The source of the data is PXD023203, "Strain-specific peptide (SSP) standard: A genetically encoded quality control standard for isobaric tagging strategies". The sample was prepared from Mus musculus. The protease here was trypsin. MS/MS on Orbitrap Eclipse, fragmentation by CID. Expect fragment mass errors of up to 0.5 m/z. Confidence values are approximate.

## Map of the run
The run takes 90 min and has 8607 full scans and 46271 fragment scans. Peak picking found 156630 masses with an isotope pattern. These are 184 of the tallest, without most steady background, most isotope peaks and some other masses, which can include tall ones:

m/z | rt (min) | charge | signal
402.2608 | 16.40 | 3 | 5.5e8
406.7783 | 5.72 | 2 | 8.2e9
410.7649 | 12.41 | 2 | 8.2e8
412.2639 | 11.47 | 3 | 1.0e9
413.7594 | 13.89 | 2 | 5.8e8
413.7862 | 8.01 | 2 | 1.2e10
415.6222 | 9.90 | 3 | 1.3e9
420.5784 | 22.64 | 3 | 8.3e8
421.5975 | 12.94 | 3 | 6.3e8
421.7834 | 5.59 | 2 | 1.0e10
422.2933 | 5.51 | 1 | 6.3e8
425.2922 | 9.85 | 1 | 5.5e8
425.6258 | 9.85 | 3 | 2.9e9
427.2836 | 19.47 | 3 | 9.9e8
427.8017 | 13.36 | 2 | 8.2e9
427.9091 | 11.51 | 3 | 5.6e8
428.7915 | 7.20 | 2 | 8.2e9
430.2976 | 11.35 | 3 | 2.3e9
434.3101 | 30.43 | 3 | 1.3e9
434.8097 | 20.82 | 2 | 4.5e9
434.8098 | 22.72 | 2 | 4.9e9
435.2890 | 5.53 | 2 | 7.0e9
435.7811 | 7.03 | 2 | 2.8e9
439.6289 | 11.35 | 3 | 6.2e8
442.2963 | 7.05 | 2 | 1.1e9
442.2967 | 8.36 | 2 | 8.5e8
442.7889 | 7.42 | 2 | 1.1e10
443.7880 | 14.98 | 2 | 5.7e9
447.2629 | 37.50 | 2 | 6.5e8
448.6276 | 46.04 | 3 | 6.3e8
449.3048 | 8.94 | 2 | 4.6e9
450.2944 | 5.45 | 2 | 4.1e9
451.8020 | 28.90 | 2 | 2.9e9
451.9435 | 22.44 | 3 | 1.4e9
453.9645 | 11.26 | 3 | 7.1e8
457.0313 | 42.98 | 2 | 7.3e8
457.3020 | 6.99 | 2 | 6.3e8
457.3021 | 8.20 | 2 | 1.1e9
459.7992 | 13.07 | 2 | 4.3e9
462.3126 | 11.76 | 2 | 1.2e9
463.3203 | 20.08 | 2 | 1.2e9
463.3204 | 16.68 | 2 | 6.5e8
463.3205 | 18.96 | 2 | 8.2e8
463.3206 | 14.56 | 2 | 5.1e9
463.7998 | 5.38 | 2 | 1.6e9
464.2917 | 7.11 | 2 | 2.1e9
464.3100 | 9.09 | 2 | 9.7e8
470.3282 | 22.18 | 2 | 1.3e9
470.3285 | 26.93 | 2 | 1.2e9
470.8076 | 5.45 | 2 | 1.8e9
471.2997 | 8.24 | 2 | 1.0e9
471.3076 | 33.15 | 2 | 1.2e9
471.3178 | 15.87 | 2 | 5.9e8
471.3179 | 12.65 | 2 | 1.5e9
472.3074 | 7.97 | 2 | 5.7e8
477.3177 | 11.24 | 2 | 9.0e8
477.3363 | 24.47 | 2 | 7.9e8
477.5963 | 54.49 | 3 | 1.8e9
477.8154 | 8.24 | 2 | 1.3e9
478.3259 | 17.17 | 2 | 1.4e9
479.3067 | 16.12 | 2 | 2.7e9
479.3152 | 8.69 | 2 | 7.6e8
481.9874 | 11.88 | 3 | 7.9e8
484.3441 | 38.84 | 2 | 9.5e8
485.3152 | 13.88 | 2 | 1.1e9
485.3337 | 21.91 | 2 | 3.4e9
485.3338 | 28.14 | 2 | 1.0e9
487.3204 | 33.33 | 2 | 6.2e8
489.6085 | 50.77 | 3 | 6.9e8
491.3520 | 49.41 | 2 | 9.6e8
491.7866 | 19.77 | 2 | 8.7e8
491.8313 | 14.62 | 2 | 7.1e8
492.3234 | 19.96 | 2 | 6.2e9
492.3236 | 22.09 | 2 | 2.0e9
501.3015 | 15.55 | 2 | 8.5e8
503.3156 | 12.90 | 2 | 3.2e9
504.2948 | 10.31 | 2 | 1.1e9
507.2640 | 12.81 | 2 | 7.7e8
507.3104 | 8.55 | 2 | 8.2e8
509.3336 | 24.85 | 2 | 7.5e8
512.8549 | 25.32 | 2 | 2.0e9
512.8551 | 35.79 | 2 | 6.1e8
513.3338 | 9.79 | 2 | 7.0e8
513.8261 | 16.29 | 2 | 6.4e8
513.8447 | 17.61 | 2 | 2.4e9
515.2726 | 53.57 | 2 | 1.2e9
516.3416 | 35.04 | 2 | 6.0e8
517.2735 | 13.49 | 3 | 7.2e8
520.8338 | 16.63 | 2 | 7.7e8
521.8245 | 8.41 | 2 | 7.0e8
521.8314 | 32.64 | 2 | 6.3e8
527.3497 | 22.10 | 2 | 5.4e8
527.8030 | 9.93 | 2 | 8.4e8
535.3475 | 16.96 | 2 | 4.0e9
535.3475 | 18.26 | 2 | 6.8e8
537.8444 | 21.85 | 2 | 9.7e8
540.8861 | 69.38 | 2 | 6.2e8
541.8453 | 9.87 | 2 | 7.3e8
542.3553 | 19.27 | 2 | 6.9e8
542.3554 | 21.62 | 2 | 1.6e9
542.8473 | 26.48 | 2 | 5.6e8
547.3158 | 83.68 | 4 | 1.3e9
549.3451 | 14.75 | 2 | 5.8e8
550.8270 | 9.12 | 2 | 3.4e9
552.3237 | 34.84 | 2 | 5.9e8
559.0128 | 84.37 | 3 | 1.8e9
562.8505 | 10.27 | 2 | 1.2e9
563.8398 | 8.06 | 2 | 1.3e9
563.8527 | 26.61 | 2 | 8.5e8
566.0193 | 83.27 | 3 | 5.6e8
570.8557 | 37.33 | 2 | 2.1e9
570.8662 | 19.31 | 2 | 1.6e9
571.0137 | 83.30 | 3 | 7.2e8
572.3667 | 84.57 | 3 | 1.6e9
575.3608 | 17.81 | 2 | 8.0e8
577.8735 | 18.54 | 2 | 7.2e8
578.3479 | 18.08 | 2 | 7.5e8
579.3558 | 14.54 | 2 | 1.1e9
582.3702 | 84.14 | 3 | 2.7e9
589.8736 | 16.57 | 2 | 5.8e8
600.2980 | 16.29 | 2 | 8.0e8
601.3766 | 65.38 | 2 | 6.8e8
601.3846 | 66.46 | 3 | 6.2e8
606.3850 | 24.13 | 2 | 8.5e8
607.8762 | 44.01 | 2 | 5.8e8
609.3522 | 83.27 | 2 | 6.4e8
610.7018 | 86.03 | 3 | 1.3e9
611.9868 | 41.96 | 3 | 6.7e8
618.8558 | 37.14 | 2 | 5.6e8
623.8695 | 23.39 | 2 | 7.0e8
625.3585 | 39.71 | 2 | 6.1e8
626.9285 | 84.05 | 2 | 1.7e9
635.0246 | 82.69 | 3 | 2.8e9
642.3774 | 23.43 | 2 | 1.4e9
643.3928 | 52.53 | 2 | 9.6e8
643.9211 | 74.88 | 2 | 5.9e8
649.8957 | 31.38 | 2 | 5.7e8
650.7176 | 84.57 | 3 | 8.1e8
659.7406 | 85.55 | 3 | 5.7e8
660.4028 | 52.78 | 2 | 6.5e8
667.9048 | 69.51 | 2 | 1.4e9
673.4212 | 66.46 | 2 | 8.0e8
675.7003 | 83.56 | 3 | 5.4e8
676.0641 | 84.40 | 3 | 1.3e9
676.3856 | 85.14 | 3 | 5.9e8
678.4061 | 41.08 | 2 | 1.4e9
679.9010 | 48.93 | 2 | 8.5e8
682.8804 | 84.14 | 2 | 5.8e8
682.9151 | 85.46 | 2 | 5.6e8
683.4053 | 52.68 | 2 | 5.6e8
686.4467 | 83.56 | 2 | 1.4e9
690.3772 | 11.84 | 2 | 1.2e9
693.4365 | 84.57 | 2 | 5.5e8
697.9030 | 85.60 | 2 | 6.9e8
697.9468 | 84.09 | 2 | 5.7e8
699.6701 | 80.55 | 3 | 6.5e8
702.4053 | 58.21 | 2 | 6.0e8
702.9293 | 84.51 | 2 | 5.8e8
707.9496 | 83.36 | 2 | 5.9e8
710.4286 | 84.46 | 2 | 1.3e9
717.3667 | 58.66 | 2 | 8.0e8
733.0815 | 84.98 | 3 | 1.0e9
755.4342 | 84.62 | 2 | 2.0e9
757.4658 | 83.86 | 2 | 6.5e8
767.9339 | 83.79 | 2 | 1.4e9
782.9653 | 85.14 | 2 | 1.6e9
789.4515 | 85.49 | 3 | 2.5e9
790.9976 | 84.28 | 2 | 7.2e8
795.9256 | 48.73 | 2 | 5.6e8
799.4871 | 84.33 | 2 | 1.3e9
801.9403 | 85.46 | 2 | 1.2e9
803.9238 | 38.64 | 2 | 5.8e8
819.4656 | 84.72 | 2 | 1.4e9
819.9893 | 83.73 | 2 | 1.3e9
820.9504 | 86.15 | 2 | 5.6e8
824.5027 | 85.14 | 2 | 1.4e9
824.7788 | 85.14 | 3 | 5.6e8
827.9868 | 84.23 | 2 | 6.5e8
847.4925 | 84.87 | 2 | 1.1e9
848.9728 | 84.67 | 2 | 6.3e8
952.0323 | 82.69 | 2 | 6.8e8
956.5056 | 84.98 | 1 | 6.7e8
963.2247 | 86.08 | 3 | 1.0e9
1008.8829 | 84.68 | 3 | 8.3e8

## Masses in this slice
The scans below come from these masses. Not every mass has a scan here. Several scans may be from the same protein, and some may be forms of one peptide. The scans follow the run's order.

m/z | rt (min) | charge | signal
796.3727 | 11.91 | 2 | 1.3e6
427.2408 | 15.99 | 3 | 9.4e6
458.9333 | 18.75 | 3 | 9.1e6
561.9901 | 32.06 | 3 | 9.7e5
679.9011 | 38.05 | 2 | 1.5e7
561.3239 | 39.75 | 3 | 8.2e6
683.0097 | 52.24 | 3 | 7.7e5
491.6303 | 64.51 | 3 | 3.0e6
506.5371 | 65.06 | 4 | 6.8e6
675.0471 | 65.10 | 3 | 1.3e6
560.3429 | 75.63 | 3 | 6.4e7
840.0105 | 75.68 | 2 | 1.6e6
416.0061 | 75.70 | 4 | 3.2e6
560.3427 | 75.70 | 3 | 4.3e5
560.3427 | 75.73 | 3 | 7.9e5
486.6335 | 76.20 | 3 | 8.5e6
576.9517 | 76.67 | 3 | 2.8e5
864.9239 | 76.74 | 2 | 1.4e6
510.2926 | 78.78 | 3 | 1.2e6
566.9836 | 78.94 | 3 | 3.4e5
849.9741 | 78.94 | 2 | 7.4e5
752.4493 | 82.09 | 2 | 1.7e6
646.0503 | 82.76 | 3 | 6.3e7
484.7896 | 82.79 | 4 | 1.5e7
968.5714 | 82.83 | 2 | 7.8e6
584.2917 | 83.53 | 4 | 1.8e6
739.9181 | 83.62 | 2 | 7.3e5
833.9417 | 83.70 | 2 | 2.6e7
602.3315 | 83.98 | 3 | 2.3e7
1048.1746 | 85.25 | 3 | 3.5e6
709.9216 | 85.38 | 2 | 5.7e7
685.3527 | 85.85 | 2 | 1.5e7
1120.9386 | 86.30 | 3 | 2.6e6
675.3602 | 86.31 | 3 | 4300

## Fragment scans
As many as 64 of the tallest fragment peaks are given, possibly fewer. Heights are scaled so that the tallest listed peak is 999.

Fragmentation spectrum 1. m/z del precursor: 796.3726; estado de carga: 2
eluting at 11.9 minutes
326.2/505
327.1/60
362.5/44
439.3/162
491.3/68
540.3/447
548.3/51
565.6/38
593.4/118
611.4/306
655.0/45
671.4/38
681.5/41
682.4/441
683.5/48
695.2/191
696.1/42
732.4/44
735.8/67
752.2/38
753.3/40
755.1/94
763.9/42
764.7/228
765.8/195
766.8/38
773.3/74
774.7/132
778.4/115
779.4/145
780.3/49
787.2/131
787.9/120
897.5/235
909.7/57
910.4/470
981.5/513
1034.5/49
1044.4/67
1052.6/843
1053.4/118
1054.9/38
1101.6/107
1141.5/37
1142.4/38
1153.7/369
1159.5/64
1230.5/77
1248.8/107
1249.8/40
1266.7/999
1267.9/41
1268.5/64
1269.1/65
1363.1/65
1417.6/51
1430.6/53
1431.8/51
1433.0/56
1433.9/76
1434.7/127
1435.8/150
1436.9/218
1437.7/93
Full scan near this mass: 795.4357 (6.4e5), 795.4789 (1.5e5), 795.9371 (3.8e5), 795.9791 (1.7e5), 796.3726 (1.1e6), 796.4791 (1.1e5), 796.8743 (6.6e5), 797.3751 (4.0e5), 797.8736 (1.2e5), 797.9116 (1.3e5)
Explained peaks:
b10	1266.7
b8	1052.6
b7	981.5
y2	326.2
b6	910.4
y4	540.3
y6	682.4
b9	1153.7
y5	611.4
y8	897.5
y3	439.3
y5-H2O	593.4
b8 M+1	1053.4
y10	1101.6
b10-H2O	1248.8
y11	1230.5
b2	491.3
y9	1044.4
b11	1417.6
b3	548.3
b8-H2O	1034.5
y6 M+1	683.5
b10 M+1	1267.9
Sequences that fit:
- [+304.2071]-GEGM[+15.9949]SQAATIC[+47.9847]R [0.90]

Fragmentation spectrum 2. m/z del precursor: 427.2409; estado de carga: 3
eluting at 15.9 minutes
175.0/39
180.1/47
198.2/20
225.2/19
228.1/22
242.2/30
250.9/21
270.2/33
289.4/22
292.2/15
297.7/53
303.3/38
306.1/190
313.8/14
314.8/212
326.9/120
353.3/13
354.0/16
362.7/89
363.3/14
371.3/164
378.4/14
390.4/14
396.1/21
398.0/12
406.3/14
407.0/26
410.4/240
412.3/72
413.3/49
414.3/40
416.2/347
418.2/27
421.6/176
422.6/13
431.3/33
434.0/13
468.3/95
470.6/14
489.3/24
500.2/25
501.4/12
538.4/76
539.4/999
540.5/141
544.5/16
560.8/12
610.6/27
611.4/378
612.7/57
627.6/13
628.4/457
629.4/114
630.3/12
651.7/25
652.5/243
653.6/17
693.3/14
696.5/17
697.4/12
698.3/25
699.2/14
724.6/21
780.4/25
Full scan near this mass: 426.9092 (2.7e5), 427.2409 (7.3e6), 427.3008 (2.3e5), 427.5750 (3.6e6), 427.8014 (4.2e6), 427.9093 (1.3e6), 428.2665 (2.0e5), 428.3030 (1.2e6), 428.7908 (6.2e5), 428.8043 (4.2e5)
Explained peaks:
b2	539.4
y5	628.4
b3	652.5
y5++	314.8
precursor-H2O+++	421.6
y6++	371.3
b2 M+1	540.5
b3++	326.9
y5 M+1	629.4
b4	780.4
y4	500.2
y4++	250.9
b3 M+1	653.6
Sequences that fit:
- [+304.2071]-FSIQHTSR [0.98]

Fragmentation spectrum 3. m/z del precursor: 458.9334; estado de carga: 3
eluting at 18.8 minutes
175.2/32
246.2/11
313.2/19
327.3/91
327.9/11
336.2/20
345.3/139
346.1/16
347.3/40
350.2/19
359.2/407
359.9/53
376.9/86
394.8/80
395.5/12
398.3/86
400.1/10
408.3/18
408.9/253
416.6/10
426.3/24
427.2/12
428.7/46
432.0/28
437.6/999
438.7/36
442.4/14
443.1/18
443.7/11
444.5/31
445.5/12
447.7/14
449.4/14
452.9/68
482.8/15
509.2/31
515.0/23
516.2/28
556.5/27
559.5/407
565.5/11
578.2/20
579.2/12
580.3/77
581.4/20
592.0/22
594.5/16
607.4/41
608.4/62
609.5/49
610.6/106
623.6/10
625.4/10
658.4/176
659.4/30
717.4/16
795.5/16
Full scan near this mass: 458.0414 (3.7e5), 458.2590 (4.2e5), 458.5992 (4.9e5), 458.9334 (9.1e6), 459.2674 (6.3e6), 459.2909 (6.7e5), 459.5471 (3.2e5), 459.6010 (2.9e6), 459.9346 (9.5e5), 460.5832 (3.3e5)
Explained peaks:
b4++	359.2
y5	559.5
b5++	408.9
y6	658.4
y7++	398.3
b3	580.3
y3	347.3
y1	175.2
b2	509.2
y6 M+1	659.4
b8-H2O++	556.5
b7++	515.0
b9-H2O++	592.0
b3 M+1	581.4
Sequences that fit:
- [+304.2071]-M[+15.9949]GAHVVLTAR [0.99]

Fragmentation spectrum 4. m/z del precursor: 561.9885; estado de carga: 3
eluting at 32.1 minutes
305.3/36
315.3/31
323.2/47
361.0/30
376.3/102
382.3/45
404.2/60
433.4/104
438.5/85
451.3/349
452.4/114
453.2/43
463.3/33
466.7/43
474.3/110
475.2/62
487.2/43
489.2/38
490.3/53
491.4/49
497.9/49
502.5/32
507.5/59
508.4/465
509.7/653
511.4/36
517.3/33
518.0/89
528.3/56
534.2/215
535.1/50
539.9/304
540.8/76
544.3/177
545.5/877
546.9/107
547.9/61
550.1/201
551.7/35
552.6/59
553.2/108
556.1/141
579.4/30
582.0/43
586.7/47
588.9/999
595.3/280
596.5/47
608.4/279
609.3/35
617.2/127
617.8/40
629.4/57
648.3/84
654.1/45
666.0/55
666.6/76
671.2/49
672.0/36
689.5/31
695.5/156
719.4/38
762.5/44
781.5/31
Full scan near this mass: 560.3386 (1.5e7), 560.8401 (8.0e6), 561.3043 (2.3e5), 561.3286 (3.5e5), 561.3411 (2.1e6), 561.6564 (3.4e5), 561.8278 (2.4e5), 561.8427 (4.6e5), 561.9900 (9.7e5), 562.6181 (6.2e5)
Explained peaks:
b10++	588.9
b9++	545.5
b8++	509.7
y2	508.4
y1	451.3
y3	595.3
b11-H2O++	608.4
precursor-H2O+++	556.1
y1 M+1	452.4
b7++	474.3
Sequences that fit:
- [+304.2071]-GQSGELAAASGK[+304.2071] [0.75]

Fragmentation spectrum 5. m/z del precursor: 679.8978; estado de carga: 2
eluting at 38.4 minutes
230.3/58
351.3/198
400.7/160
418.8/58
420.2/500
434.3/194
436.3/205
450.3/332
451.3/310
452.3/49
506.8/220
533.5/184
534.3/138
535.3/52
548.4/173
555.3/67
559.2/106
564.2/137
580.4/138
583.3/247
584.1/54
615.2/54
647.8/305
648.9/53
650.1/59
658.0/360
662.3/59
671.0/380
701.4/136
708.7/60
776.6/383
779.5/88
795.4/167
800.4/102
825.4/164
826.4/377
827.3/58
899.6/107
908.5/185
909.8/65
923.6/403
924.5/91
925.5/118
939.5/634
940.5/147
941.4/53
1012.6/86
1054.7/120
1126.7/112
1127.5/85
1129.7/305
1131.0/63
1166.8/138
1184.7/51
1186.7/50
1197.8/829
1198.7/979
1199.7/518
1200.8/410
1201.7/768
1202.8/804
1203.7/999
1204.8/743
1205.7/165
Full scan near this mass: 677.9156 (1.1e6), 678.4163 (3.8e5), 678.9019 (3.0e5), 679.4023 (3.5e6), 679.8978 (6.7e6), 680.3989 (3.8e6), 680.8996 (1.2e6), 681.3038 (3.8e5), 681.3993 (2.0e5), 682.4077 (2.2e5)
Against scan 3, this peptide measures about 16.00 Da lighter. Shared peaks include scan 3's y5. Moved by the same mass, divided by the ion's charge: scan 3's b3 to 564.2, b5++ to 400.7, b7++ to 506.8.
Explained peaks:
y9	923.6
precursor-H2O++	671.0
b6++	450.3
b7++	506.8
b1	436.3
y7	795.4
b5++	400.7
b9-H2O	1166.8
b3	564.2
b4	701.4
b6	899.6
y5	559.2
b5	800.4
y9 M+1	924.5
b7	1012.6
b9	1184.7
Sequences that fit:
- [+304.2071]-MGAHVVLTAR [0.99]

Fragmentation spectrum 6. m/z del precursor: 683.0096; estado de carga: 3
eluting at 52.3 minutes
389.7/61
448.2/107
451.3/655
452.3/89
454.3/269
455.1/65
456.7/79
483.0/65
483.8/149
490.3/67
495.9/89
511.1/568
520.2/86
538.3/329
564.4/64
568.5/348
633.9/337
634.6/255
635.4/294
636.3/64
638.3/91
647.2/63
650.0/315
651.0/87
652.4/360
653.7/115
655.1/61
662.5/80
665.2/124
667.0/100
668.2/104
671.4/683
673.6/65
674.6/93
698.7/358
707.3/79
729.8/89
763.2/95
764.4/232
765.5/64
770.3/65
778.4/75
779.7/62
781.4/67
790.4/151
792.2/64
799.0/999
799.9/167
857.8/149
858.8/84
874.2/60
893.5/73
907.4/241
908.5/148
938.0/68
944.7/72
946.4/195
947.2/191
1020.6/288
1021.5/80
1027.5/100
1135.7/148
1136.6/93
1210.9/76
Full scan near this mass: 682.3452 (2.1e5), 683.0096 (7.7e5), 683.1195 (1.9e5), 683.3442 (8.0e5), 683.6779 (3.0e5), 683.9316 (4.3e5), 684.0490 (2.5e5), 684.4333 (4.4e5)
Explained peaks:
b12++	799.0
y1	451.3
b7++	511.1
y3	652.4
b10++	698.7
b8++	568.5
b9++	633.9
y2	538.3
y8++ or y3-NH3	635.4
b7	1020.6
b6++	454.3
b6	907.4
y4-NH3	764.4
b8	1135.7
b6 M+1	908.5
y6	1027.5
b8 M+1	1136.6
y1 M+1	452.3
b7 M+1	1021.5
y5++	456.7
b4	707.3
b5	778.4
y4	781.4
y4-NH3 M+1	765.5
Sequences that fit:
- [+304.2071]-SDAEAEIDMENSK[+304.2071] [0.99]

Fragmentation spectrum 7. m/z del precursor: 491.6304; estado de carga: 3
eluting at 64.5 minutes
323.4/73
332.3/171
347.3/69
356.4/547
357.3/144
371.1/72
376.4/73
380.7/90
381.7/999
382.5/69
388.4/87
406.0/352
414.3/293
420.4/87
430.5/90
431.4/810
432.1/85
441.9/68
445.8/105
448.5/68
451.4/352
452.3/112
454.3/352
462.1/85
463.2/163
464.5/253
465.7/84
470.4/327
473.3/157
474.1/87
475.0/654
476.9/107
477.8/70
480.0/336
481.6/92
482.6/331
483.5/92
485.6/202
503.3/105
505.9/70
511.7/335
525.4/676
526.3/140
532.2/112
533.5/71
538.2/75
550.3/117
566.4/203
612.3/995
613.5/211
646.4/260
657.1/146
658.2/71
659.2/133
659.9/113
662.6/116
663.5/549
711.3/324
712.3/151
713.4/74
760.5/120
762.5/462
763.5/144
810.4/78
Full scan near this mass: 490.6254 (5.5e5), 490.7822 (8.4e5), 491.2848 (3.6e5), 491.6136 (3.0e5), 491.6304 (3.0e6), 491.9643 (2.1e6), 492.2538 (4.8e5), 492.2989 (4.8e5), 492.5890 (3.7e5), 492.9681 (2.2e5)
Explained peaks:
y6	612.3
b6++	431.4
y5	525.4
b7++	475.0
b4	663.5
y7++	356.4
b5	762.5
y8++	406.0
y7	711.3
b2	463.2
y7 M+1	712.3
b5 M+1	763.5
y5 M+1	526.3
b3	550.3
b3-H2O	532.2
b8++	503.3
y8	810.4
b1	376.4
y10++	505.9
y7-H2O++	347.3
Sequences that fit:
- [+304.2071]-ASSIVVSGT[-18.0106]PIR [0.80]

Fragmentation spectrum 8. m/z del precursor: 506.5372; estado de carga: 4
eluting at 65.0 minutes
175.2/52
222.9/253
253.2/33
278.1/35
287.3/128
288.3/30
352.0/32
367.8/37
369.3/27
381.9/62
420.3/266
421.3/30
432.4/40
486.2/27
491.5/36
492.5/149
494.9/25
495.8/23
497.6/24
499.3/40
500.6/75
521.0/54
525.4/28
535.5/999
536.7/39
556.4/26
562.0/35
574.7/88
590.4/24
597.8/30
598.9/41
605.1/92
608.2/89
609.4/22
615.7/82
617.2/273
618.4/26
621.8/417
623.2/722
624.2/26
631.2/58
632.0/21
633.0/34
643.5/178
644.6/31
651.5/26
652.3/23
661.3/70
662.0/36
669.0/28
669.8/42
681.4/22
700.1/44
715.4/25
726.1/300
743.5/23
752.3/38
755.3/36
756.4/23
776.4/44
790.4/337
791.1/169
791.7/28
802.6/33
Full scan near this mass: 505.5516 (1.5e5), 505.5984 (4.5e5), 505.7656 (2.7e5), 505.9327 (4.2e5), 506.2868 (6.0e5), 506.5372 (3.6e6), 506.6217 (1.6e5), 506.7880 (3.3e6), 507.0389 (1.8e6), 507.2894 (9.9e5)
Explained peaks:
y13+++	535.5
b11++	790.4
b10++	726.1
b13+++	617.2
b1	420.3
y3++	222.9
y8++	492.5
y4++	287.3
b8++	605.1
b3	608.2
y1	175.2
b1 M+1	421.3
b3 M+1	609.4
Sequences that fit:
- [+304.2071]-DTSLYRPALEELRR [0.90]

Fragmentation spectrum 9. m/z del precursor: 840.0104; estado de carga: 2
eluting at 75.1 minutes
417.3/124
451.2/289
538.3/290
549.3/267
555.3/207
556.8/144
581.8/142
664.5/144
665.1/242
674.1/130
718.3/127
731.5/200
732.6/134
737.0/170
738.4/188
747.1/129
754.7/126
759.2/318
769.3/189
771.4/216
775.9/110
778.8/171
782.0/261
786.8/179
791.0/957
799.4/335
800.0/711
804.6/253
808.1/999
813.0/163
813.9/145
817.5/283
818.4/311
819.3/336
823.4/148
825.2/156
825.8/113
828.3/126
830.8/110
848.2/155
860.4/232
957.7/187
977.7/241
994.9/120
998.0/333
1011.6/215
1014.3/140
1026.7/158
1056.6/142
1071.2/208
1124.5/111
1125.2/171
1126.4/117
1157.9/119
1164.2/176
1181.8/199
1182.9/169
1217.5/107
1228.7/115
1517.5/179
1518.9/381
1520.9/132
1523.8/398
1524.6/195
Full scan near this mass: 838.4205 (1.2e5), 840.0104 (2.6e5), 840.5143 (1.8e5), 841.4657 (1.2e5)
Explained peaks:
y5	819.3
y2	538.3
y1	451.2
y7	977.7
b5	860.4
b2	555.3
b9	1228.7
y8	1124.5
Sequences that fit:
- [+304.2071]-HLFTGPALSK[+304.2071] [0.90]

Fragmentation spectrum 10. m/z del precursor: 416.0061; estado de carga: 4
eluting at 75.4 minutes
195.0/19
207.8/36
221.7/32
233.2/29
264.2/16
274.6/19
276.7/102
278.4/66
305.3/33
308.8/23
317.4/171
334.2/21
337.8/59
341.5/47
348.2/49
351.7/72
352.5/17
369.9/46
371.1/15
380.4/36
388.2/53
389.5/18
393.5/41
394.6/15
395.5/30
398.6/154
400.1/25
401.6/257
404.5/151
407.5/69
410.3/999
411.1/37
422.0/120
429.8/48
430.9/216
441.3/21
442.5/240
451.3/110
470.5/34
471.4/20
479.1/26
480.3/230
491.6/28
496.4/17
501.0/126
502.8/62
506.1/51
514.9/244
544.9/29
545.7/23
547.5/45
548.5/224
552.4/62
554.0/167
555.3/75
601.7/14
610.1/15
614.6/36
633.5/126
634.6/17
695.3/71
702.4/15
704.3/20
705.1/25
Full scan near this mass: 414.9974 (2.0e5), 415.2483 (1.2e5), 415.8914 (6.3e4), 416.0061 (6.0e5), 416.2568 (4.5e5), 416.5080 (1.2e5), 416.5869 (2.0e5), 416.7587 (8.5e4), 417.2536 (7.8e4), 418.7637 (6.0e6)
Explained peaks:
y5++	401.6
b7++	514.9
b1	442.5
y7++	480.3
b5++	430.9
y3++	317.4
y8++	554.0
y3	633.5
b5-H2O++	422.0
y1	451.3
b2	555.3
y3 M+1	634.6
Sequences that fit:
- [+304.2071]-HLFTGPALS[-18.0106]K[+304.2071] [0.85]

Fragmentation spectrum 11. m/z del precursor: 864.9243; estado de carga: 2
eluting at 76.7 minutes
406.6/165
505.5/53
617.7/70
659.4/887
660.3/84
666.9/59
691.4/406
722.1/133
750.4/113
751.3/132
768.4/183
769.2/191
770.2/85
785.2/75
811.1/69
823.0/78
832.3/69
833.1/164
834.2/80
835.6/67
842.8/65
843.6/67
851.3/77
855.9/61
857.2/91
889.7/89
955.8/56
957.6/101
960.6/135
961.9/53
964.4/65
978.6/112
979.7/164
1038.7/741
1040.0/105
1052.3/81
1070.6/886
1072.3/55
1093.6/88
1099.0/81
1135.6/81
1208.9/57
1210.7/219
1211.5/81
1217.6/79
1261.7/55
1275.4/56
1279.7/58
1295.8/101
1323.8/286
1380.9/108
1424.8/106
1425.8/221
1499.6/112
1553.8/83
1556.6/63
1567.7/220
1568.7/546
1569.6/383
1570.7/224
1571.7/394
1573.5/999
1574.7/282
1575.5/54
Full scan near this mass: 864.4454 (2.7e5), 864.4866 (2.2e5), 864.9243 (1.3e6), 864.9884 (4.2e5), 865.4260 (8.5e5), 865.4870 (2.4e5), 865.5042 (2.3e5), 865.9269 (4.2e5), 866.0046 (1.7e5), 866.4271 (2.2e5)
Explained peaks:
y5	659.4
b7	1070.6
y8	1038.7
b4	691.4
y11	1323.8
y10	1210.7
b1	406.6
b9	1380.9
y5 M+1	660.3
y10 M+1	1211.5
y9-H2O	1135.6
b8	1217.6
b6	955.8
Sequences that fit:
- [+304.2071]-TIGDYTDFYSSR [0.99]

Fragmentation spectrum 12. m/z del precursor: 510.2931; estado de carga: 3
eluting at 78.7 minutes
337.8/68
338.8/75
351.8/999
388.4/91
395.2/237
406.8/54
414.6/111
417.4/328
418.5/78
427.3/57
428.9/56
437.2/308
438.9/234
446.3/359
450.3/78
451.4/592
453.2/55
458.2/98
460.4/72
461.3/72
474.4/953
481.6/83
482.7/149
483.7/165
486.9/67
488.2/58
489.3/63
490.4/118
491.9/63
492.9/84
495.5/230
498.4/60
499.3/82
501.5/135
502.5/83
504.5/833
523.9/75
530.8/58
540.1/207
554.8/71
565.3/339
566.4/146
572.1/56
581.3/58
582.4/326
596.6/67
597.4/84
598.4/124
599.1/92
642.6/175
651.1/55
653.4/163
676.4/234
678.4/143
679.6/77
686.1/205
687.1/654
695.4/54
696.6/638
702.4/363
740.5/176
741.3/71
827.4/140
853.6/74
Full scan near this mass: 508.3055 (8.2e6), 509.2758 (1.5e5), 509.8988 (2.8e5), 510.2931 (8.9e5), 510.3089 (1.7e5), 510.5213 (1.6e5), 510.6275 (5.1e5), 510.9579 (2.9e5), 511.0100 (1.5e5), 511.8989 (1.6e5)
Explained peaks:
b3++	351.8
b5++	474.4
precursor-H2O+++	504.5
y3	696.6
y1	451.4
b3	702.4
b2	565.3
b4++	417.4
y2	582.4
b6++	540.1
y5++	482.7
b2 M+1	566.4
y3-H2O	678.4
y4	827.4
y4++	414.6
y3-H2O M+1	679.6
Sequences that fit:
- [+304.2071]-IFHMNMK[+304.2071] [0.99]

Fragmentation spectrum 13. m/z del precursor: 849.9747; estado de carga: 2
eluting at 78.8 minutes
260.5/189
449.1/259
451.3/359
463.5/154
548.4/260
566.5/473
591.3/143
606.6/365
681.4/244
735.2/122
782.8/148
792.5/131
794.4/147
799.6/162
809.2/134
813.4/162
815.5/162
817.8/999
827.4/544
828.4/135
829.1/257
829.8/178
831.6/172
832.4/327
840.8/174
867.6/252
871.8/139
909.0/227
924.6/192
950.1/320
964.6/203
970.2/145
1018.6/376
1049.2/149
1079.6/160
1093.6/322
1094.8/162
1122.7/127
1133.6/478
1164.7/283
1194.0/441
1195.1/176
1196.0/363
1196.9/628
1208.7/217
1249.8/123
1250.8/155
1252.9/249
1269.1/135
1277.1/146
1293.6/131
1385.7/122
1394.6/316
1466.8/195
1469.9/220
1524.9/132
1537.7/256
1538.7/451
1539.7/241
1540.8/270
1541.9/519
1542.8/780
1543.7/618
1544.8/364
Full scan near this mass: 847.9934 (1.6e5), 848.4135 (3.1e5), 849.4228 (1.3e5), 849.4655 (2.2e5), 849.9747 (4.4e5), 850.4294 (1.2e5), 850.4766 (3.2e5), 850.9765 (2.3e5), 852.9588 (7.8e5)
Explained peaks:
b8	1133.6
y2	566.5
b7	1018.6
y1	451.3
y7	1093.6
y2-H2O	548.4
y3	681.4
y8	1208.7
y6	964.6
y7 M+1	1094.8
a2	463.5
y4	794.4
b5	792.5
Sequences that fit:
- [+304.2071]-SVDEGLLDS[+27.9949]K[+304.2071] [0.90]

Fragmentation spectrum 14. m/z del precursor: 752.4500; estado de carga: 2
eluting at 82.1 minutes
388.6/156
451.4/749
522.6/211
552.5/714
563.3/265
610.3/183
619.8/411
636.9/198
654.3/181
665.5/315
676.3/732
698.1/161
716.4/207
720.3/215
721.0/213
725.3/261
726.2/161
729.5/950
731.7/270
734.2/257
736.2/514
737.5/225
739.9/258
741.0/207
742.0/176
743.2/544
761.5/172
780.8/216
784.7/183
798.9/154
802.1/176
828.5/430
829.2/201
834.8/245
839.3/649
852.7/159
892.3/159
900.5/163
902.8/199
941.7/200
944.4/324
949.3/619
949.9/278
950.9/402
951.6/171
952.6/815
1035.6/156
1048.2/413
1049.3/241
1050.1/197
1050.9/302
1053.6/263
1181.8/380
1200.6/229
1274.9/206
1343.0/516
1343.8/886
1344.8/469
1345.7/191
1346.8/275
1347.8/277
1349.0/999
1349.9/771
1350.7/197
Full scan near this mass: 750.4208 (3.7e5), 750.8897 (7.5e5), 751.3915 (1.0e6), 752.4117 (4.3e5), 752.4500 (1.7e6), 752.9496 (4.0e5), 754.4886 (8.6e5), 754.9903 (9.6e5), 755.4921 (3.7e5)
Explained peaks:
b5	952.6
y1	451.4
b3	676.3
y2	552.5
precursor-H2O++	743.2
y4	828.5
y3	665.5
b2	563.3
b6	1053.6
y5	941.7
b6-H2O	1035.6
Sequences that fit:
- [+304.2071]-T[+27.9949]ELYITK[+304.2071] [0.85]

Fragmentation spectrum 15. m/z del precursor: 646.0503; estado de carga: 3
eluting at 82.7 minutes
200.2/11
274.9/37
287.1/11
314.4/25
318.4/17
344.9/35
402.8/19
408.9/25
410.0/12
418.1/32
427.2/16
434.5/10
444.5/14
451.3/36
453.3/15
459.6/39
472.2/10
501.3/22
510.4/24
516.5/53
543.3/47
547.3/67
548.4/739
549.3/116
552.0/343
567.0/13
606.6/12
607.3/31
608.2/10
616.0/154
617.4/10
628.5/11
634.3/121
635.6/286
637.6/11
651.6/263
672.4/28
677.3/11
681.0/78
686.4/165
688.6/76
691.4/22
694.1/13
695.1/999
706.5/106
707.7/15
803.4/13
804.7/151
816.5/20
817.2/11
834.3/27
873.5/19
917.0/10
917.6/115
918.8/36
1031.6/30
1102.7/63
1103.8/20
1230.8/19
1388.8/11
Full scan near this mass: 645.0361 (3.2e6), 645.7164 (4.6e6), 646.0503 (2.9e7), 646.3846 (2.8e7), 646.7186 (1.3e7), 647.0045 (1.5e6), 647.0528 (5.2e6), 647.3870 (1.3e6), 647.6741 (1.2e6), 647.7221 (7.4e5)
Explained peaks:
b11++	695.1
y2	548.4
b8++	552.0
y3	635.6
b10++	651.6
b9++	616.0
b5	804.7
b3	634.3
y2 M+1	549.3
b6	917.6
y4	706.5
y4-H2O	688.6
b2	547.3
b8	1102.7
b7++	516.5
b6++	459.6
y2++	274.9
y1	451.3
b6 M+1	918.8
y5++	418.1
b7	1031.6
y7++	510.4
y7-H2O++	501.3
b4	691.4
y5-H2O	816.5
b8 M+1	1103.8
b9	1230.8
b11	1388.8
Sequences that fit:
- [+304.2071]-EISGIINAQASPK[+304.2071] [0.99]

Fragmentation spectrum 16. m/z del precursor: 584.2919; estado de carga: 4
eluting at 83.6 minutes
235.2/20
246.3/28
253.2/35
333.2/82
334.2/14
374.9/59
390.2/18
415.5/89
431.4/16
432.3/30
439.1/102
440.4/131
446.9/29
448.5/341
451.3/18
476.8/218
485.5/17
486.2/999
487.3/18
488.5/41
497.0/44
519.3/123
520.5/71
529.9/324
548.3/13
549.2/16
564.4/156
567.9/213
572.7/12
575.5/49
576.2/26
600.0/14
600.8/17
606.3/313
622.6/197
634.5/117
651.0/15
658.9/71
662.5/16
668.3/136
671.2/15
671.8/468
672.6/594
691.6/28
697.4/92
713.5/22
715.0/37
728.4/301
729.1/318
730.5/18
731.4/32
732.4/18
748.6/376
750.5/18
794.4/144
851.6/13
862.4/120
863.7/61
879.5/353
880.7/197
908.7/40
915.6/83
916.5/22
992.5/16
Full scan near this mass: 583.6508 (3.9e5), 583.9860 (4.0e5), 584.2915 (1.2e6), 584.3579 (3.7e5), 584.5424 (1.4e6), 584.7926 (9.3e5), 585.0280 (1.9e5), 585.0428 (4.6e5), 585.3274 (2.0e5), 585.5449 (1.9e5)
Explained peaks:
b10+++	486.2
b9++	671.8
y6	748.6
y7	879.5
b9+++	448.5
b11+++	529.9
b13+++	606.3
b10++	728.4
b12+++	567.9
b8++	622.6
b11++	794.4
b14+++	668.3
y7++	440.4
y4	519.3
y7-NH3	862.4
y5	634.5
b15+++	697.4
b8+++	415.5
y3	333.2
y6++	374.9
y8++	497.0
b13++	908.7
y6-NH3	731.4
b5++	446.9
y2	246.3
y6-NH3 M+1	732.4
Sequences that fit:
- [+304.2071]-AHEHIFGM[+15.9949]VLMNDWSAR [0.99]

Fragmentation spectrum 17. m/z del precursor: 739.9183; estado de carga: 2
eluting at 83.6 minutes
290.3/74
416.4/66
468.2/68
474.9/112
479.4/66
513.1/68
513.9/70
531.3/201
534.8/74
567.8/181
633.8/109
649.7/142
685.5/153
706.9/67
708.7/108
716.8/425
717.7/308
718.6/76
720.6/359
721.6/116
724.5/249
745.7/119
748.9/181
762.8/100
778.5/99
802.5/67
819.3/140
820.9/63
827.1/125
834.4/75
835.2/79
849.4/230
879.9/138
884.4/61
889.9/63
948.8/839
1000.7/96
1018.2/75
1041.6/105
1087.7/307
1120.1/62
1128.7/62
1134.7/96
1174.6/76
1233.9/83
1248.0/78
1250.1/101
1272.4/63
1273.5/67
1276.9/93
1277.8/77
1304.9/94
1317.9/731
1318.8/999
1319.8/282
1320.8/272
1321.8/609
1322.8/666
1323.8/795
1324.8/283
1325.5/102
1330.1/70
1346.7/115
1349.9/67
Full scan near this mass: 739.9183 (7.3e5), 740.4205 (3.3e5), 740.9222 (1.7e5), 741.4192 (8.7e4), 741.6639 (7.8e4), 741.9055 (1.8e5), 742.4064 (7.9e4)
Explained peaks:
b7	948.8
y10	1087.7
b6	849.4
y4	531.3
b4	649.7
b5	778.5
b8	1134.7
y9	1000.7
b10	1304.9
b9	1233.9
b2	479.4
Sequences that fit:
- [+304.2071]-SSGLT[+27.9949]AVWVAR [0.35]

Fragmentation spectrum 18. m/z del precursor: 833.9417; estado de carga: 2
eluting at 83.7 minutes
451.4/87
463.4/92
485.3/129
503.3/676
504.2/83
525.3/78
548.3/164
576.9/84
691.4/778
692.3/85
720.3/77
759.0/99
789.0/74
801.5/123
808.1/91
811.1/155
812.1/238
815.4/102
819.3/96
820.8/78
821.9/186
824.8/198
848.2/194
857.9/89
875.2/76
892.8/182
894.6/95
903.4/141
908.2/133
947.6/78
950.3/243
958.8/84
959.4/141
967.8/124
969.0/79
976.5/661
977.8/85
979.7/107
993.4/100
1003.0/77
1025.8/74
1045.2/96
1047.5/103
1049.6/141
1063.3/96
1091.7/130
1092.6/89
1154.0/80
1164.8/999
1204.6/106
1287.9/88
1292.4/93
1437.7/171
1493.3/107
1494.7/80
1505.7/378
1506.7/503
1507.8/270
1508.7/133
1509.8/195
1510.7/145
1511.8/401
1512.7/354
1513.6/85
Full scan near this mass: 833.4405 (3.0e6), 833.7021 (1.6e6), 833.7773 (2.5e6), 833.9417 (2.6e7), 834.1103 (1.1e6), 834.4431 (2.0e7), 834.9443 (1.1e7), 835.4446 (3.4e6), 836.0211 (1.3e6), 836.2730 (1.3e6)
Explained peaks:
b8	1164.8
b4	691.4
y4	503.3
y8	976.5
a3	548.3
b7	1049.6
y9	1091.7
y4-H2O	485.3
b5-H2O	801.5
y10	1204.6
b5	819.3
b2	463.4
y9 M+1	1092.6
b4 M+1	692.3
y4 M+1	504.2
Sequences that fit:
- [+304.2071]-GTLDQMVDQVTR [0.99]

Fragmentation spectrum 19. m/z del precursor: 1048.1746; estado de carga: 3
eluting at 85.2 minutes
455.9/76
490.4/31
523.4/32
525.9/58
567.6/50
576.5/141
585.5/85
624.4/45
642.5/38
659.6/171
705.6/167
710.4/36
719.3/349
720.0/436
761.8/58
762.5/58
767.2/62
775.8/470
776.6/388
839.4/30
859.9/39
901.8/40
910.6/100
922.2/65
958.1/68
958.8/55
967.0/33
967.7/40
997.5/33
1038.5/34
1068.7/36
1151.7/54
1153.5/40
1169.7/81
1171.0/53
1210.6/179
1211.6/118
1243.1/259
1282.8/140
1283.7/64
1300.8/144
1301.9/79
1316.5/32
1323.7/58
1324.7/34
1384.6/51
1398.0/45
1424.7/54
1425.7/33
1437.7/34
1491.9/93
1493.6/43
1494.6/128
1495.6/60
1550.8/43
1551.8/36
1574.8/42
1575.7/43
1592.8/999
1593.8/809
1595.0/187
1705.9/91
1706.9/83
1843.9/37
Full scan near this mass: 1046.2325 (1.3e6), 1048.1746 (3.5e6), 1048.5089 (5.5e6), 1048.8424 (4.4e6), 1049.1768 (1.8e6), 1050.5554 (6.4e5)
Relative to scan 11, the neutral mass is about 1413.67 Da heavier. Shared peaks include that scan's y5, y8, y10 and y11.
Explained peaks:
y14	1592.8
y14 M+1	1593.8
b12++	775.8
b11++	719.3
y10	1210.6
y5	659.6
b10	1300.8
b10-H2O	1282.8
y10 M+1	1211.6
b6	910.6
y15	1705.9
b9++	585.5
y15 M+1	1706.9
b9	1169.7
b10 M+1	1301.9
b16-H2O++	958.1
y16++	922.2
y11	1323.7
b9-H2O	1151.7
y12	1424.7
b3	624.4
b23++	1398.0
b12	1550.8
y14-H2O M+1	1575.7
y14-H2O	1574.8
y9	1153.5
y5-NH3	642.5
b12 M+1	1551.8
b8	1068.7
y8	1038.5
y11 M+1	1324.7
b11	1437.7
y12 M+1	1425.7
b22++	1316.5
b2	523.4
Sequences that fit:
- [+304.2071]-AFTSQASATMHLPATIGDYTDFYSSR [0.99]

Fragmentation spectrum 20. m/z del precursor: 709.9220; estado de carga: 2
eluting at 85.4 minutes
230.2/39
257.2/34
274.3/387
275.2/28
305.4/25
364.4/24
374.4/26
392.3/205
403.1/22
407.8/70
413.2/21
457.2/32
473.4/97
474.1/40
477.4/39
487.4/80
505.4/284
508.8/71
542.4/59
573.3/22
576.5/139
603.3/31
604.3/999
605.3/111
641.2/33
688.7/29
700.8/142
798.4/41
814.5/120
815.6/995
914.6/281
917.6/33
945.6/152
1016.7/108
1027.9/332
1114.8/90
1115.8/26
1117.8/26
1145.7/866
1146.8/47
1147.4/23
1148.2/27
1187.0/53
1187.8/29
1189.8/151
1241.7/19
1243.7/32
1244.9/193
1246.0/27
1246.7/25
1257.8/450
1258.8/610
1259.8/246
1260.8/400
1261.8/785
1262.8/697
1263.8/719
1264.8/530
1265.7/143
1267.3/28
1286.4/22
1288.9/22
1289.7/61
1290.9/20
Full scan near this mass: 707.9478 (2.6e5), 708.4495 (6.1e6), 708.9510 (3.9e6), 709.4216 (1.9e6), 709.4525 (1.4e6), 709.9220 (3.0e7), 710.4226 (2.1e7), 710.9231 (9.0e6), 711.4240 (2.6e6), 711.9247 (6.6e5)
Explained peaks:
b3	604.3
y7	815.6
b8	1145.7
y2	274.3
y9	1027.9
b2	505.4
y8	914.6
b1	392.3
b9	1244.9
b6	945.6
precursor-H2O++	700.8
a3	576.5
b5	814.5
b7	1016.7
b2-H2O	487.4
b8 M+1	1146.8
a2	477.4
y2-NH3	257.2
y4-NH3	457.2
b9 M+1	1246.0
a8	1117.8
a1	364.4
y3	403.1
Sequences that fit:
- [+304.2071]-SLVPLMAEVR [0.99]

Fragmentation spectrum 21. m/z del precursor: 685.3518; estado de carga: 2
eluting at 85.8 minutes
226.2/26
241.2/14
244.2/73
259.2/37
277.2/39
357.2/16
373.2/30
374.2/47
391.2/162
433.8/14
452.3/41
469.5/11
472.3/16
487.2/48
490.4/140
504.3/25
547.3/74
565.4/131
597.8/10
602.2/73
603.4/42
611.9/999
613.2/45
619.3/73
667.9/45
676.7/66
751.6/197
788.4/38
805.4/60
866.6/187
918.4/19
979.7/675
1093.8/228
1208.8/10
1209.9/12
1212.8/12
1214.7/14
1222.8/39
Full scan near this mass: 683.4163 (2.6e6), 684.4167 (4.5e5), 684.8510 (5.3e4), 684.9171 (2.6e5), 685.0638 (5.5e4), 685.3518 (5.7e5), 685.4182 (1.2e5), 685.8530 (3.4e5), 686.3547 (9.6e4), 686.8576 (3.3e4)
Explained peaks:
b5	979.7
b6	1093.8
b3	751.6
b4	866.6
y3	391.2
b2	565.4
b2-H2O	547.3
y5-NH3	602.2
y5	619.3
y6	805.4
y4-NH3	487.2
y3-NH3	374.2
b1	452.3
y2	277.2
b7	1222.8
y6-NH3	788.4
y2-H2O	259.2
y3-H2O	373.2
y4	504.3
Sequences that fit:
- [+304.2071]-FIWDINEE [0.99]

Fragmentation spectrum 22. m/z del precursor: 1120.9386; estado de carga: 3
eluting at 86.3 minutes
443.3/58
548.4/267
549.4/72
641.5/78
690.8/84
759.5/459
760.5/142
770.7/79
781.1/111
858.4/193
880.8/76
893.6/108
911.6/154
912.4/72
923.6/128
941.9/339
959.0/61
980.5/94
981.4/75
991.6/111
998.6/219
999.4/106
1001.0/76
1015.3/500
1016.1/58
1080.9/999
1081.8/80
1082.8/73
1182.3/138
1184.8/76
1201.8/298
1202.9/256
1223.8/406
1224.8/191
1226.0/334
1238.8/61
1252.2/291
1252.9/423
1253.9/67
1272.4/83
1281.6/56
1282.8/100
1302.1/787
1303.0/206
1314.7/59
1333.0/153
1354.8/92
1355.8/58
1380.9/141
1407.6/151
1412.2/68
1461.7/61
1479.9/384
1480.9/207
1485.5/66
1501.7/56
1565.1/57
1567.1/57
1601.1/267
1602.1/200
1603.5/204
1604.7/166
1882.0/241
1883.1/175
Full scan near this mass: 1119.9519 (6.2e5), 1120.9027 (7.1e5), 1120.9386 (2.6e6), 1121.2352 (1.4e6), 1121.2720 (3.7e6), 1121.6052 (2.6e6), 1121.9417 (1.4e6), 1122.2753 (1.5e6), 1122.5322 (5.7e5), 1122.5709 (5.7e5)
Explained peaks:
b17++	1080.9
b21++	1302.1
b16++	1015.3
y4	759.5
b11	1479.9
y14++	941.9
y19++	1226.0
y8	1201.8
b20++	1252.2
y2	548.4
y14	1882.0
b7	998.6
b11 M+1	1480.9
y5	858.4
y14 M+1	1883.1
b6	911.6
y21++	1333.0
b23++	1407.6
y4 M+1	760.5
b10	1380.9
y18++	1182.3
b7 M+1	999.4
b7-H2O	980.5
b9++	641.5
y8-NH3	1184.8
y2 M+1	549.4
y23++	1412.2
y24++	1485.5
b11-H2O	1461.7
b15++	959.0
y9-H2O	1314.7
b9	1281.6
Sequences that fit:
- [+304.2071]-SFGTTISPWVVPMDALMPFVVPNPK[+304.2071] with a sodium ion in place of a proton (+21.982 Da) (unlocalised) [0.90]

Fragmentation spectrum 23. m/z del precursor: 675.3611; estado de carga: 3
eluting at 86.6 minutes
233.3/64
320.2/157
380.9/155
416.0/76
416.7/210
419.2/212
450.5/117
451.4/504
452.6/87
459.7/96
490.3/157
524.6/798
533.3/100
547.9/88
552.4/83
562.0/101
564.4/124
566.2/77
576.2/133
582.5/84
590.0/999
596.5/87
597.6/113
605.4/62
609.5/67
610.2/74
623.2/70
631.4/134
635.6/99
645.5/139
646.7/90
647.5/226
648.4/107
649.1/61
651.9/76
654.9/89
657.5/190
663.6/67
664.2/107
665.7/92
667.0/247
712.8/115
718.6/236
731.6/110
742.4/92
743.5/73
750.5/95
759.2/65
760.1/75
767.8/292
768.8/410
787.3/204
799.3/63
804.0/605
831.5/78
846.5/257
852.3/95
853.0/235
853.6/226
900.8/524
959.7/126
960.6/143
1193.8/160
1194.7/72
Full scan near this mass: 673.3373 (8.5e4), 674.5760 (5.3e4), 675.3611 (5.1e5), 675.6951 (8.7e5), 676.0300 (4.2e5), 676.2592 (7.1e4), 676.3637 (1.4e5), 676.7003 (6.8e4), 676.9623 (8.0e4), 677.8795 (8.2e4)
Explained peaks:
b8++	590.0
y8	846.5
b10++	718.6
b13++	853.0
b3	647.5
y4	419.2
y11	1193.8
y3	320.2
y5	490.3
b9-H2O++	645.5
y9	959.7
b3 M+1	648.4
b2	533.3
b9++	654.9
b5	831.5
y11 M+1	1194.7
b11-H2O++	759.2
y2	233.3
Sequences that fit:
- [+304.2071]-DINLASFIEQVAVSMT[-18.0106] [0.55]
- [+304.2071]-DINLASFIEQVAVS[-18.0106]MT [0.30]
The peaks do not settle the modification site.

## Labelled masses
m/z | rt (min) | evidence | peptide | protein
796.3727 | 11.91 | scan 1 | [+304.2071]-GEGM[+15.9949]SQAATIC[+47.9847]R | Fah
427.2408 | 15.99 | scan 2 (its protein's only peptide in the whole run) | [+304.2071]-FSIQHTSR | Ig-like domain-containing protein (Q3U4D2) (rests on one peptide)
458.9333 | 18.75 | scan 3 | [+304.2071]-M[+15.9949]GAHVVLTAR | Hsd11b1
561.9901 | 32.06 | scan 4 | [+304.2071]-GQSGELAAASGK[+304.2071] (uncertain) | Tln2, if the peptide is right
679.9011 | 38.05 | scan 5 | [+304.2071]-MGAHVVLTAR | Hsd11b1
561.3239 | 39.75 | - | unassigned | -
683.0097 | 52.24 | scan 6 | [+304.2071]-SDAEAEIDMENSK[+304.2071] | Tln2
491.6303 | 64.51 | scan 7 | [+304.2071]-ASSIVVSGT[-18.0106]PIR (uncertain) | Fah, if the peptide is right
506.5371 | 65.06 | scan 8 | [+304.2071]-DTSLYRPALEELRR | Psmd2
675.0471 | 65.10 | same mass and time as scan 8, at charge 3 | [+304.2071]-DTSLYRPALEELRR | Psmd2
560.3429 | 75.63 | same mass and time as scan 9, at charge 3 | [+304.2071]-HLFTGPALSK[+304.2071] | Fah
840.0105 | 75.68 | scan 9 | [+304.2071]-HLFTGPALSK[+304.2071] | Fah
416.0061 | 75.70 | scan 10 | [+304.2071]-HLFTGPALS[-18.0106]K[+304.2071] | Fah
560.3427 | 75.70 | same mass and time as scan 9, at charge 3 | [+304.2071]-HLFTGPALSK[+304.2071] | Fah
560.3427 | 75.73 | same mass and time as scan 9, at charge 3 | [+304.2071]-HLFTGPALSK[+304.2071] | Fah
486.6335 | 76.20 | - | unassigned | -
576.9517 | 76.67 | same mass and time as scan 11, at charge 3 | [+304.2071]-TIGDYTDFYSSR | Fah
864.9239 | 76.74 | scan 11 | [+304.2071]-TIGDYTDFYSSR | Fah
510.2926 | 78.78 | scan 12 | [+304.2071]-IFHMNMK[+304.2071] | a variant or close relative of Sult3a1
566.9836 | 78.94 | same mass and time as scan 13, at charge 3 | [+304.2071]-SVDEGLLDS[+27.9949]K[+304.2071] | Agmat
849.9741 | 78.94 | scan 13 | [+304.2071]-SVDEGLLDS[+27.9949]K[+304.2071] | Agmat
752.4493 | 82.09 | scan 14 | [+304.2071]-T[+27.9949]ELYITK[+304.2071] | Hsd11b1
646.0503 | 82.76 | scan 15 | [+304.2071]-EISGIINAQASPK[+304.2071] | Hsd11b1
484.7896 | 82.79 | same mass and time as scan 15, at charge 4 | [+304.2071]-EISGIINAQASPK[+304.2071] | Hsd11b1
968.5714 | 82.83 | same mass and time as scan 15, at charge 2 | [+304.2071]-EISGIINAQASPK[+304.2071] | Hsd11b1
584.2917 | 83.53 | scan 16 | [+304.2071]-AHEHIFGM[+15.9949]VLMNDWSAR | Fah
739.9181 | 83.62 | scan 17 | [+304.2071]-SSGLT[+27.9949]AVWVAR (only a guess) | Copa, if the peptide is right
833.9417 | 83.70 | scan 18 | [+304.2071]-GTLDQMVDQVTR | Afmid
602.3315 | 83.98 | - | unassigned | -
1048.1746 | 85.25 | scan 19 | [+304.2071]-AFTSQASATMHLPATIGDYTDFYSSR | Fah
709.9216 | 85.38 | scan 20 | [+304.2071]-SLVPLMAEVR | Agmat
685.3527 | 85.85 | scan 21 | [+304.2071]-FIWDINEE | Sult3a1
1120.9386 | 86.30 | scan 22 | [+304.2071]-SFGTTISPWVVPMDALMPFVVPNPK[+304.2071] with a sodium ion in place of a proton (+21.982 Da) (unlocalised) | Fah
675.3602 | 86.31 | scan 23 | [+304.2071]-DINLASFIEQVAVSMT[-18.0106] (site uncertain) | Pcbd1

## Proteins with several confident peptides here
- Scans 1, 9, 10, 11, 16, 19 and 22: 6 peptides of Fumarylacetoacetase (Fah, P35505). These scans cover residues 48-57, 106-131, 221-237, 254-278 and 305-316 of its 419 residues. Scan 7 may belong here too.
- Scans 3, 5, 14 and 15: 3 peptides of 11-beta-hydroxysteroid dehydrogenase 1 (Hsd11b1, P50172). These scans cover residues 57-66, 199-205 and 226-238 of its 292 residues.
- Scans 12 and 21: 2 peptides of Amine sulfotransferase (Sult3a1, O35403) or of its close relatives.
- Scans 13 and 20: 2 peptides of Guanidino acid hydrolase, mitochondrial (Agmat, A2AS89). These scans cover residues 214-223 and 260-269 of its 358 residues.